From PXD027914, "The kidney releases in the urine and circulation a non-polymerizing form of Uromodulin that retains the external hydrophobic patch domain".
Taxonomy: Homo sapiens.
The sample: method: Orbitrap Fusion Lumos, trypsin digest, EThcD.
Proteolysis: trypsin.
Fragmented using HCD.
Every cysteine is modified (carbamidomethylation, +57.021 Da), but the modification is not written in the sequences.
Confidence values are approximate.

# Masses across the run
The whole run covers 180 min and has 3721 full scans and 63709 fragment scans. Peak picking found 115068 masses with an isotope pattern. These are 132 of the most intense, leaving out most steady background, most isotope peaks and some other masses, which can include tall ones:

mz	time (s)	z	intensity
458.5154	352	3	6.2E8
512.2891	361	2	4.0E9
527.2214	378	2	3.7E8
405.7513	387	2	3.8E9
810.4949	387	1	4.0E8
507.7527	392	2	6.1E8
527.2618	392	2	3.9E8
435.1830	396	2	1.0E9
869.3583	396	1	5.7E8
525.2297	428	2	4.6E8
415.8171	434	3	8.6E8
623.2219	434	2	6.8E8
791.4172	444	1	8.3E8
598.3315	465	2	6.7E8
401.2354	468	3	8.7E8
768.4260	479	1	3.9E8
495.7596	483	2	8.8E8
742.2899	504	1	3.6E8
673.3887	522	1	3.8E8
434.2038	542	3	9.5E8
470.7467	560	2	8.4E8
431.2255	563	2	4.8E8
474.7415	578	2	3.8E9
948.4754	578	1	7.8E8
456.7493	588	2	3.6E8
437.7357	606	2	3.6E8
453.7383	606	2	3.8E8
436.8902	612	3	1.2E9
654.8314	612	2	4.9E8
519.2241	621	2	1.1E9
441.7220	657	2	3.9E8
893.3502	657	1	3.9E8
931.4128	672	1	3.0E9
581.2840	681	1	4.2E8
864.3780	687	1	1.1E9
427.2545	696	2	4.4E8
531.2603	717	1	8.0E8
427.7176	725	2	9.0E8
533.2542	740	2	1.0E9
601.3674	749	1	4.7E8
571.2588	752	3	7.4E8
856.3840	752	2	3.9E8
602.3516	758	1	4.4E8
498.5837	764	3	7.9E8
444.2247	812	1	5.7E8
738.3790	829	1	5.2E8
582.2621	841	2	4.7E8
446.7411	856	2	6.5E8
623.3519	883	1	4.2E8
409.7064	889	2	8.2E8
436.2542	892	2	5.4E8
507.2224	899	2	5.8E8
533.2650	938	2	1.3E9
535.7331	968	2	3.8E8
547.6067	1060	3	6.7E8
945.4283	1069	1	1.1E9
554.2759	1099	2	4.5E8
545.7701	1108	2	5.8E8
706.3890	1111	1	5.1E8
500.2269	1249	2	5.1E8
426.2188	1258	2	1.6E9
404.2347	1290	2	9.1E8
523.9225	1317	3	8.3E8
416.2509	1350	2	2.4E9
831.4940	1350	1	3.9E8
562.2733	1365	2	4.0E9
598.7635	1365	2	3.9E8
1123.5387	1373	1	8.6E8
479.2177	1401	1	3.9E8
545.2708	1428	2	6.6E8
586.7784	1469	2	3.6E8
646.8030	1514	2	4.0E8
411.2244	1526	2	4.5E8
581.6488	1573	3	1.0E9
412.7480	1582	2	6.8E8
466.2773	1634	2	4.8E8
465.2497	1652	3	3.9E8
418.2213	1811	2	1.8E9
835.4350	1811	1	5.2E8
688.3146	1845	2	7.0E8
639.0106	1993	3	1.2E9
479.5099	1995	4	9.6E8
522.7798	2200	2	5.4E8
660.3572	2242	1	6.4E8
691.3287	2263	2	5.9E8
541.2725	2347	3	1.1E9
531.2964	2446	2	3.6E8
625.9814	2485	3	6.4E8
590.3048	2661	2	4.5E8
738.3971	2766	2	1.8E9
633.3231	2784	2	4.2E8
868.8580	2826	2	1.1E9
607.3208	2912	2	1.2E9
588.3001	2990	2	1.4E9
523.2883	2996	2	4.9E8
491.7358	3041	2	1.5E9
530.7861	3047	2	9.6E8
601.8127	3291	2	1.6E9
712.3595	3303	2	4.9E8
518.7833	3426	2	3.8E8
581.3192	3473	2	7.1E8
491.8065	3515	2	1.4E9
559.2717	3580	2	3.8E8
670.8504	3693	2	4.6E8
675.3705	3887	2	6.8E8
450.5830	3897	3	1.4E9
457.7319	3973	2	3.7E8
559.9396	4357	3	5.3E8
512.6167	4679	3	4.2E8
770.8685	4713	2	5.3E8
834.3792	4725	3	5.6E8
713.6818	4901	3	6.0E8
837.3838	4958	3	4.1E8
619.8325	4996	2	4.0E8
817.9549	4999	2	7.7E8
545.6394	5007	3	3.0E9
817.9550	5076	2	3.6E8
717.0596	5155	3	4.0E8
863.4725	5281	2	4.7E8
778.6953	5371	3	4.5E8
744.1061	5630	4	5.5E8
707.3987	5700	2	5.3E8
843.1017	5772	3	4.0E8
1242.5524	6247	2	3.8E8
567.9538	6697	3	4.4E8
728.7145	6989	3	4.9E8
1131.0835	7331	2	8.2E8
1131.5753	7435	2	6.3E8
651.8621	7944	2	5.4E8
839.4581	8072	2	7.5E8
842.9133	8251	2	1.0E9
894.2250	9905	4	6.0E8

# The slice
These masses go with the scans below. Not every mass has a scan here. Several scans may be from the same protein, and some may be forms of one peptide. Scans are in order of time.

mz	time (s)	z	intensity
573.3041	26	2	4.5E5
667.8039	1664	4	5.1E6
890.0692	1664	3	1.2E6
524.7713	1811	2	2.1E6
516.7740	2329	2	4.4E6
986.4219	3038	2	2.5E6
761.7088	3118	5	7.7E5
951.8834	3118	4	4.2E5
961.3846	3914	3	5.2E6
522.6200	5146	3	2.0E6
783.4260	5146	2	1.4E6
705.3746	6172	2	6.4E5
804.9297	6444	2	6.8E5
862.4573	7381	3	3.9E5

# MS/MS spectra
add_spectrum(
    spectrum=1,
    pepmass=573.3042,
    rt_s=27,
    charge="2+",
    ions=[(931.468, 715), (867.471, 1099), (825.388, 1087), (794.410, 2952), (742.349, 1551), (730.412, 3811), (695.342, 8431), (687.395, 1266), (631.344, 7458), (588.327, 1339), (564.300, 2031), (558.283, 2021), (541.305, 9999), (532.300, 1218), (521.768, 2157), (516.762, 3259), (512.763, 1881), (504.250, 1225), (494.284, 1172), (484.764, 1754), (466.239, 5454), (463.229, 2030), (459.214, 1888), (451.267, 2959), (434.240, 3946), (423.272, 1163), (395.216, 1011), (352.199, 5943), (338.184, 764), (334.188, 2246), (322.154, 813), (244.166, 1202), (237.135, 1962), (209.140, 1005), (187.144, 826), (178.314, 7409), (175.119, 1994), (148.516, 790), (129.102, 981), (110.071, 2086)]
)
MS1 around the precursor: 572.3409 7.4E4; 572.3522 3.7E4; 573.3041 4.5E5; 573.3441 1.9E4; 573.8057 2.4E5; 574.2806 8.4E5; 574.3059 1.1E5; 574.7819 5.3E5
Hits:
1. ITHVHVHM[+15.9949]R [firm, 99%]
Marked peaks: y1 at 175.119; y2 at 322.154; y3 at 459.214; y4 at 558.283; y5 at 695.342; y6 at 794.410; y7 at 931.468; y7 2+ at 466.239; y8 2+ at 516.762; b3 at 352.199; b4 at 451.267; b5 at 588.327; b6 at 687.395; y3-CH4SO at 395.216; y4-CH4SO at 494.284; y5-CH4SO at 631.344; y6-CH4SO at 730.412; y7-CH4SO at 867.471; y7-CH4SO 2+ at 434.240; y8-CH4SO 2+ at 484.764; b3-H2O at 334.188; a2 at 187.144; a4 at 423.272; precursor-CH4SO 2+ at 541.305; precursor-H2O 2+ at 564.300; int HV-CO at 209.140; int HV at 237.135; int THV at 338.184; immonium H at 110.071

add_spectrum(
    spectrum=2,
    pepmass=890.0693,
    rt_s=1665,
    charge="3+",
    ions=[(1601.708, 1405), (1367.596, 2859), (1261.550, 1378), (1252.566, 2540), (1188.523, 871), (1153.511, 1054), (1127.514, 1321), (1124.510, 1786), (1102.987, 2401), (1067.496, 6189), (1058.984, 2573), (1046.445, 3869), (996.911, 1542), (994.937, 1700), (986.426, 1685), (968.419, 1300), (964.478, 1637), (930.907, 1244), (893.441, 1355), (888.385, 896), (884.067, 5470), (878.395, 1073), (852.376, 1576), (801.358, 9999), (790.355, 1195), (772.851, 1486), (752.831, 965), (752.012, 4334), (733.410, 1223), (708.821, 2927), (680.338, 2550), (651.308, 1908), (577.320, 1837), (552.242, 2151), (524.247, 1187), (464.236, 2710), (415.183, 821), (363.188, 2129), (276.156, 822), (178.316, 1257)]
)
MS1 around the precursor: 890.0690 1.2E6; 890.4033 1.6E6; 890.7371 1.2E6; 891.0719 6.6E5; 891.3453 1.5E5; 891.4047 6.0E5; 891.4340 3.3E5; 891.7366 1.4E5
Hits:
1. LGEDHKQCVPHDQCACGVLTSEK [firm, 99%]
Marked peaks: y2 at 276.156; y3 at 363.188; y4 at 464.236; y5 at 577.320; y7 at 733.410; y8 at 893.441; y9 at 964.478; y10 at 1124.510; y11 at 1252.566; y12 at 1367.596; y13 2+ at 752.831; y14 at 1601.708; y14 2+ at 801.358; y16 2+ at 930.907; y17 2+ at 994.937; y18 2+ at 1058.984; y19 2+ at 1127.514; y20 3+ at 790.355; y22 3+ at 852.376; b4 at 415.183; b5 at 552.242; b6 at 680.338; b8 at 968.419; b9 at 1067.496; b11 2+ at 651.308; b12 2+ at 708.821; b13 2+ at 772.851; b15 2+ at 888.385; b17 2+ at 996.911; b18 2+ at 1046.445; b19 2+ at 1102.987; b20 2+ at 1153.511; b22 2+ at 1261.550; y17-NH3 2+ at 986.426; b21-NH3 2+ at 1188.523; a5 at 524.247; precursor-H2O 3+ at 884.067

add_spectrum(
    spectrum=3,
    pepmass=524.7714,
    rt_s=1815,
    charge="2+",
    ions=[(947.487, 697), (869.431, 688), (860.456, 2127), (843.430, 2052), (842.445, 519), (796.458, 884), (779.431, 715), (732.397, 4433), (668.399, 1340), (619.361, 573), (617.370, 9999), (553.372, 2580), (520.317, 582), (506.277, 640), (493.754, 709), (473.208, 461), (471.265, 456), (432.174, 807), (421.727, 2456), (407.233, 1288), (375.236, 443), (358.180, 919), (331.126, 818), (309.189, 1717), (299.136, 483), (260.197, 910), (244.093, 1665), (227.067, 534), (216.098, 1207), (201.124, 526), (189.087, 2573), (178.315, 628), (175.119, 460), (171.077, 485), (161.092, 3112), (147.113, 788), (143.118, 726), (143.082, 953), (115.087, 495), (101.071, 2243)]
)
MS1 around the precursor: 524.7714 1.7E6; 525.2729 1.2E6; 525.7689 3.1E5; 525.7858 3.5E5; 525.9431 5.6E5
Hits:
1. TSQDPLM[+15.9949]IK [firm, 99%]
Marked peaks: y1 at 147.113; y2 at 260.197; y3 at 407.233; y4 at 520.317; y5 at 617.370; y5 2+ at 309.189; y6 at 732.397; y7 at 860.456; y8 at 947.487; b2 at 189.087; b4 at 432.174; y5-CH4SO at 553.372; y6-CH4SO at 668.399; y7-CH4SO at 796.458; y7-H2O at 842.445; y7-NH3 at 843.430; y7-H2O 2+ at 421.727; b2-H2O at 171.077; b3-H2O at 299.136; a2 at 161.092; int SQ at 216.098; int QD at 244.093; int SQD at 331.126; int PLM[+15.9949] at 358.180; int PLM[+15.9949]I at 471.265; int DPLM[+15.9949] at 473.208; immonium Q at 101.071

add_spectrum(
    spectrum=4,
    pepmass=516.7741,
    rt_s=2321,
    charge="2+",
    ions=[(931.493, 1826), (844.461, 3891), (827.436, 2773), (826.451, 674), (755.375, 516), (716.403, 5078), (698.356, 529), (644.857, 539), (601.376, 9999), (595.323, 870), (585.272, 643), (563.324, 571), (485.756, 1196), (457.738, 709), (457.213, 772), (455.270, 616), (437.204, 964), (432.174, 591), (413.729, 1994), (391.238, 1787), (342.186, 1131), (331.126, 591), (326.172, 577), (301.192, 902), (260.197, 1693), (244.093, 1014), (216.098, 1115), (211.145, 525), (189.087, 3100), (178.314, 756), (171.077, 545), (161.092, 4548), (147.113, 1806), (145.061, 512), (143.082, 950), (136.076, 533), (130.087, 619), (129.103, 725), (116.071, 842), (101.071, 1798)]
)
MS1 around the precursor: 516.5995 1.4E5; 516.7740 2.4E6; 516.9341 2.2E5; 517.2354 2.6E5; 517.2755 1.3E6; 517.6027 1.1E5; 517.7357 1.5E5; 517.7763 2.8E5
Against scan 3, the neutral mass is about 15.99 Da lighter. Shared peaks include that scan's b2, b4, y1 and y2. Moved by the same mass, divided by the ion's charge: that scan's y3 to 391.238, y5 to 601.376, y5 2+ to 301.192, y6 to 716.403, y7 to 844.461.
Hits:
1. TSQDPLMIK [firm, 99%]
Marked peaks: y1 at 147.113; y2 at 260.197; y3 at 391.238; y5 at 601.376; y5 2+ at 301.192; y6 at 716.403; y7 at 844.461; y8 at 931.493; b2 at 189.087; b4 at 432.174; y1-H2O at 129.103; y1-NH3 at 130.087; y7-H2O at 826.451; y7-NH3 at 827.436; y7-H2O 2+ at 413.729; y8-NH3 2+ at 457.738; b2-H2O at 171.077; a2 at 161.092; int PL at 211.145; int SQ at 216.098; int QD at 244.093; int DPL at 326.172; int SQD at 331.126; int PLM at 342.186; int PLMI at 455.270; int DPLM at 457.213; immonium Q at 101.071

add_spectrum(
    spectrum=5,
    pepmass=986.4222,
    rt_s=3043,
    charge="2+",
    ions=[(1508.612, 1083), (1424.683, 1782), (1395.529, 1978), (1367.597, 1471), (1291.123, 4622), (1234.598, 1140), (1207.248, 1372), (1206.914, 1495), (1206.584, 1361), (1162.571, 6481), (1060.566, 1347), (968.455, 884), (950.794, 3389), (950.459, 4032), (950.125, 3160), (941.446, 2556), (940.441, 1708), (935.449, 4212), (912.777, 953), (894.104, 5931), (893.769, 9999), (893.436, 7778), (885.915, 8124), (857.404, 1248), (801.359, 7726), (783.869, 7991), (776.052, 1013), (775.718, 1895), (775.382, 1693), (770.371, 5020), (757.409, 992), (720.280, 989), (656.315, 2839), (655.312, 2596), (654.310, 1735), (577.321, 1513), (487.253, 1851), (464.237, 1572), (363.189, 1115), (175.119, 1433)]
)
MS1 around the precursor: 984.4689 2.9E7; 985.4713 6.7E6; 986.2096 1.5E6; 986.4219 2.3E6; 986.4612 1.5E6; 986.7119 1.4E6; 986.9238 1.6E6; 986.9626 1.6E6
Relative to scan 2, this peptide measures about 696.36 Da lighter. Shared peaks include scan 2's y3, y4, y5, y8, y12 and y14 2+.
Hits:
1. [-17.0265]-QCVPHDQCACGVLTSEK [good, 90%]
Marked peaks: y3 at 363.189; y4 at 464.237; y5 at 577.321; y8 at 893.436; y12 at 1367.597; y14 2+ at 801.359; b6 at 720.280; b12 at 1395.529; b13 at 1508.612

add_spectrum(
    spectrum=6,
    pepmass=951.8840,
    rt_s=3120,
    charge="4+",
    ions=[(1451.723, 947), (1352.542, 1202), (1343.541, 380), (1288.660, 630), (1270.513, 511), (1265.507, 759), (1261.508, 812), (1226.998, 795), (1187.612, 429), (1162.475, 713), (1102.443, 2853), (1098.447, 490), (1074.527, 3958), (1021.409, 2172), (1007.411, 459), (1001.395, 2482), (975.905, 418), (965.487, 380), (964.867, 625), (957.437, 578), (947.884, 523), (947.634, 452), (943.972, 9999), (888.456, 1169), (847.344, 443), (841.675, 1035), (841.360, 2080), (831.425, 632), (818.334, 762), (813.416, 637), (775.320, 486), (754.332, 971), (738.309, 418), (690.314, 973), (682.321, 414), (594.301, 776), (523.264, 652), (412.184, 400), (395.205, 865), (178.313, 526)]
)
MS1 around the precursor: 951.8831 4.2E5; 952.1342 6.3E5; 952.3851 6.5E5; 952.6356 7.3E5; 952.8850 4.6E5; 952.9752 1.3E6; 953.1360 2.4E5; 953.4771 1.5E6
Hits:
1. NECHPERTDGCQHFCLPGQESYTCSCAQGYR [good, 90%]
Marked peaks: y3 at 395.205; y4 at 523.264; y5 at 594.301; y6 at 754.332; y7 at 841.360; y8 at 1001.395; y9 at 1102.443; y10 at 1265.507; y11 at 1352.542; b15 2+ at 964.867; b16 2+ at 1021.409; b18 2+ at 1098.447; b19 2+ at 1162.475; b19 3+ at 775.320; b20 2+ at 1226.998; b20 3+ at 818.334; b21 2+ at 1270.513; b21 3+ at 847.344; y7-H2O 2+ at 412.184; b8-NH3 at 1007.411; b21-H2O 2+ at 1261.508; b22-NH3 2+ at 1343.541; precursor-NH3 4+ at 947.634; precursor-NH3 4+ M+1 at 947.884

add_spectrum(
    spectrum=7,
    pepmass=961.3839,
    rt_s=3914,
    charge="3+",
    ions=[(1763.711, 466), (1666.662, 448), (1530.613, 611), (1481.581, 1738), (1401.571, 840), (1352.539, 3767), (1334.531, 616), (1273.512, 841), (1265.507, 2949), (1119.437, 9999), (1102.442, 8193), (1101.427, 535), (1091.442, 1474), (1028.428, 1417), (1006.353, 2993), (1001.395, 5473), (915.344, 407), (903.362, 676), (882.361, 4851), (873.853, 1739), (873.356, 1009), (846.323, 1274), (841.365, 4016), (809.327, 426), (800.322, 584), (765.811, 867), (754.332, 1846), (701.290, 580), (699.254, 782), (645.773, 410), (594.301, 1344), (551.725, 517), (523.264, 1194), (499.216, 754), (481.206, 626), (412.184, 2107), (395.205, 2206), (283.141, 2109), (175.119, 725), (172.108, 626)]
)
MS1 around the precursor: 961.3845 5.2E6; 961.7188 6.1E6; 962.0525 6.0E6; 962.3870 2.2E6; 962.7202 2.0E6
Against scan 6, this peptide measures about 922.38 Da lighter. Recurring here: that scan's y4, y5, y6, y7, y8, y9, y10 and y11. Shifted by that mass, divided by the ion's charge: scan 6's b19 2+ to 701.290 (b12 2+ here), b20 2+ to 765.811 (b13 2+ here), b21 2+ to 809.327 (b14 2+ here).
Hits:
1. TDGCQHFCLPGQESYTCSCAQGYR [firm, 99%]
Marked peaks: y1 at 175.119; y3 at 395.205; y4 at 523.264; y5 at 594.301; y6 at 754.332; y7 at 841.365; y8 at 1001.395; y9 at 1102.442; y9 2+ at 551.725; y10 at 1265.507; y11 at 1352.539; y12 at 1481.581; y14 at 1666.662; y15 at 1763.711; y15 2+ at 882.361; b6 at 699.254; b7 at 846.323; b8 at 1006.353; b9 at 1119.437; b11 at 1273.512; b12 at 1401.571; b12 2+ at 701.290; b13 at 1530.613; b13 2+ at 765.811; b14 2+ at 809.327; y7-H2O 2+ at 412.184; y11-H2O at 1334.531; y15-H2O 2+ at 873.356; y15-NH3 2+ at 873.853; b9-H2O at 1101.427; b14-H2O 2+ at 800.322; a9 at 1091.442; int PGQ at 283.141; int PGQES at 499.216

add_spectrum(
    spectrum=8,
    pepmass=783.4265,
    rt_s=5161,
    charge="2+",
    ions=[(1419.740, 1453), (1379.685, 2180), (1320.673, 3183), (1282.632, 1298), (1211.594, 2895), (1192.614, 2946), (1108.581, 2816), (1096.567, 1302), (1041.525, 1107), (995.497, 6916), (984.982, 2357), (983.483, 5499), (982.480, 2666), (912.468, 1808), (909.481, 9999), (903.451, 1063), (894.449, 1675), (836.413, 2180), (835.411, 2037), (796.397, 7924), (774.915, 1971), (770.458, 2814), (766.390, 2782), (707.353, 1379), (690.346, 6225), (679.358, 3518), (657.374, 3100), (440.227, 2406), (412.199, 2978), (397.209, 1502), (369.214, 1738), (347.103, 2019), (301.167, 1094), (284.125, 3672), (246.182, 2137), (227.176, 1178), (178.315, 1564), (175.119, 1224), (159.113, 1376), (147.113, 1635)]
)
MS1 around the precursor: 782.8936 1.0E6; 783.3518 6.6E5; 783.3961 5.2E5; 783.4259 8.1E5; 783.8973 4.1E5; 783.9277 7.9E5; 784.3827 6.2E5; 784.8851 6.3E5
Hits:
1. RAPDLQDLPWQVK [firm, 99%]
Marked peaks: y1 at 147.113; y2 at 246.182; y5 at 657.374; y6 at 770.458; b4 at 440.227; b7 at 796.397; b8 at 909.481; b10 at 1192.614; b11 at 1320.673; b12 at 1419.740; precursor-NH3 2+ at 774.915; int APD at 284.125; int APDL at 397.209; int PWQ at 412.199

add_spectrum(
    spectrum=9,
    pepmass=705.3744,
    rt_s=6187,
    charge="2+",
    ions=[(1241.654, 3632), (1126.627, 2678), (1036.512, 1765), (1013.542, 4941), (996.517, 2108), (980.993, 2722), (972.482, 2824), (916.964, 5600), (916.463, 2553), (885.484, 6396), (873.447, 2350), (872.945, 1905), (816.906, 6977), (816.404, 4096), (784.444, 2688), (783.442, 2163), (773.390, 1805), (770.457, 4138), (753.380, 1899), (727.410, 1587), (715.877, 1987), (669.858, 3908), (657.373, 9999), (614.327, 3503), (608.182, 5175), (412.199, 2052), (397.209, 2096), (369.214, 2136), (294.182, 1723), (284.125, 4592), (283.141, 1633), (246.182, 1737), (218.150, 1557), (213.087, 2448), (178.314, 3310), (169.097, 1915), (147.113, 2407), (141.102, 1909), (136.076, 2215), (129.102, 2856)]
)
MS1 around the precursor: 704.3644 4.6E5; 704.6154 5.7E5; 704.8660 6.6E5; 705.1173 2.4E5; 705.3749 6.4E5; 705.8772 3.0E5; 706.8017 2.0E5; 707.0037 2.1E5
Relative to scan 8, this peptide measures about 156.10 Da lighter. Recurring here: that scan's y1, y2, y5 and y6. Moved by the same mass: that scan's b4 to 284.125 (b3 here), b8 to 753.380 (b7 here), b10 to 1036.512 (b9 here).
Hits:
1. APDLQDLPWQVK [firm, 99%]
Marked peaks: y1 at 147.113; y2 at 246.182; y5 at 657.373; y6 at 770.457; y7 at 885.484; y8 at 1013.542; y9 at 1126.627; y10 at 1241.654; y11 2+ at 669.858; b2 at 169.097; b3 at 284.125; b4 at 397.209; b7 at 753.380; b9 at 1036.512; y1-H2O at 129.102; y8-NH3 at 996.517; a2 at 141.102; a4 at 369.214; int PD at 213.087; int PWQ at 412.199

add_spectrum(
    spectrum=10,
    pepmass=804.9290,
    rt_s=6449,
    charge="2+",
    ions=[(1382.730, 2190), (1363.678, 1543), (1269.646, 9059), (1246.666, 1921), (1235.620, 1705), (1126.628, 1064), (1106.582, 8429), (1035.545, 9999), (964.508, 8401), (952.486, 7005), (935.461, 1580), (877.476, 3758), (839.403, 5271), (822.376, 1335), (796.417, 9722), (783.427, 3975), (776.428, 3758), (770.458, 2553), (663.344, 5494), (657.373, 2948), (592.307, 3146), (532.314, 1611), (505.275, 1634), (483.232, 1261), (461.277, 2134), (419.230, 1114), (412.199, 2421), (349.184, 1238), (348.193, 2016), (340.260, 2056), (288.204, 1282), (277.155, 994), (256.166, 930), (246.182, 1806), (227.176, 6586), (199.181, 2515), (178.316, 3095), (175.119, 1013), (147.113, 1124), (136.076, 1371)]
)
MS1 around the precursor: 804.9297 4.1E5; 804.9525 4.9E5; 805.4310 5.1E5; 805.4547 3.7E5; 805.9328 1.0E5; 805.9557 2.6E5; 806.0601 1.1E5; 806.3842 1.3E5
Compared with scan 8, this peptide measures about 43.00 Da heavier. Recurring here: scan 8's y1, y2, y5 and y6. Moved by the same mass: that scan's b4 to 483.232, b7 to 839.403, b8 to 952.486, b10 to 1235.620, b11 to 1363.678.
Hits:
1. [+43.0058]-RAPDLQDLPWQVK [fair, 70%]
Marked peaks: y1 at 147.113; y2 at 246.182; y5 at 657.373; y6 at 770.458; y9 at 1126.628; b4 at 483.232; b7 at 839.403; b8 at 952.486; b10 at 1235.620; b11 at 1363.678; b7-NH3 at 822.376; b8-NH3 at 935.461; precursor-NH3 2+ at 796.417; int PWQ at 412.199

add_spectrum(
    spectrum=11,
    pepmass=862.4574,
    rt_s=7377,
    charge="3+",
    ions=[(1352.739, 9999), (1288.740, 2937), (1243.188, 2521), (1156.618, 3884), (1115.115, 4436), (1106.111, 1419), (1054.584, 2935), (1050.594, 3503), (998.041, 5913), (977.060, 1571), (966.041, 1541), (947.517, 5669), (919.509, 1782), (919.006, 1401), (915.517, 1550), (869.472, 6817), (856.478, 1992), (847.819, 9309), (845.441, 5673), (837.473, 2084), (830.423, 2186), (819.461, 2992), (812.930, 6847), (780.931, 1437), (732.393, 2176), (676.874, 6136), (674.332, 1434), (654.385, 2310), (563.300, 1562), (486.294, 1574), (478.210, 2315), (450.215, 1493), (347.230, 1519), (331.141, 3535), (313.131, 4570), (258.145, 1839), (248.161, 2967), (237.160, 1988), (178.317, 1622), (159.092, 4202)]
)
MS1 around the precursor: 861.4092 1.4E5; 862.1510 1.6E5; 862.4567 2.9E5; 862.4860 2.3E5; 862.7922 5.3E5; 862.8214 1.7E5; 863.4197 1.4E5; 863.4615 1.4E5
Hits:
1. GSWFLTGVLGSQPVGGQAHM[+15.9949]VLVTK [good, 90%]
Marked peaks: y2 at 248.161; y3 at 347.230; y11 at 1156.618; y13 at 1352.739; y13 2+ at 676.874; y16 2+ at 812.930; y17 2+ at 869.472; y18 2+ at 919.006; y19 2+ at 947.517; y20 2+ at 998.041; y21 2+ at 1054.584; b3 at 331.141; b4 at 478.210; y13-CH4SO at 1288.740; y14-NH3 2+ at 732.393; y16-CH4SO 2+ at 780.931; y17-CH4SO 2+ at 837.473; y19-CH4SO 2+ at 915.517; y20-CH4SO 2+ at 966.041; b3-H2O at 313.131; b6-H2O at 674.332; b8-H2O at 830.423; a4 at 450.215; int TGV at 258.145; immonium W at 159.092; y18 2+ M+1 at 919.509

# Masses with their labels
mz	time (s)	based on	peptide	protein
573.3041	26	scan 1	ITHVHVHM[+15.9949]R	PROZ
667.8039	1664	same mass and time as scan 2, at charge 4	LGEDHKQCVPHDQCACGVLTSEK	PROZ
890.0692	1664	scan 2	LGEDHKQCVPHDQCACGVLTSEK	PROZ
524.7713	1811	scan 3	TSQDPLM[+15.9949]IK	PROZ
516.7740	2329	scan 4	TSQDPLMIK	PROZ
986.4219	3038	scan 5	[-17.0265]-QCVPHDQCACGVLTSEK	PROZ
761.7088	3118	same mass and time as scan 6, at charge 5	NECHPERTDGCQHFCLPGQESYTCSCAQGYR	PROZ
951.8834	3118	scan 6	NECHPERTDGCQHFCLPGQESYTCSCAQGYR	PROZ
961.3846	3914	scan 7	TDGCQHFCLPGQESYTCSCAQGYR	PROZ
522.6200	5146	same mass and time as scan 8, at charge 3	RAPDLQDLPWQVK	PROZ
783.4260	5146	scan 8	RAPDLQDLPWQVK	PROZ
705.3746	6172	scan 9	APDLQDLPWQVK	PROZ
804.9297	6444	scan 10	[+43.0058]-RAPDLQDLPWQVK (uncertain)	PROZ, if the peptide is right
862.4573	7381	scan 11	GSWFLTGVLGSQPVGGQAHM[+15.9949]VLVTK	PROZ

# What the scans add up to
- Scans 1, 2, 3, 4, 5, 6, 7, 8, 9 and 11: 9 peptides of Vitamin K-dependent protein Z (PROZ, P22891). These scans cover residues 127-193, 235-252 and 363-387 of its 400 residues. Scan 10 may belong here too.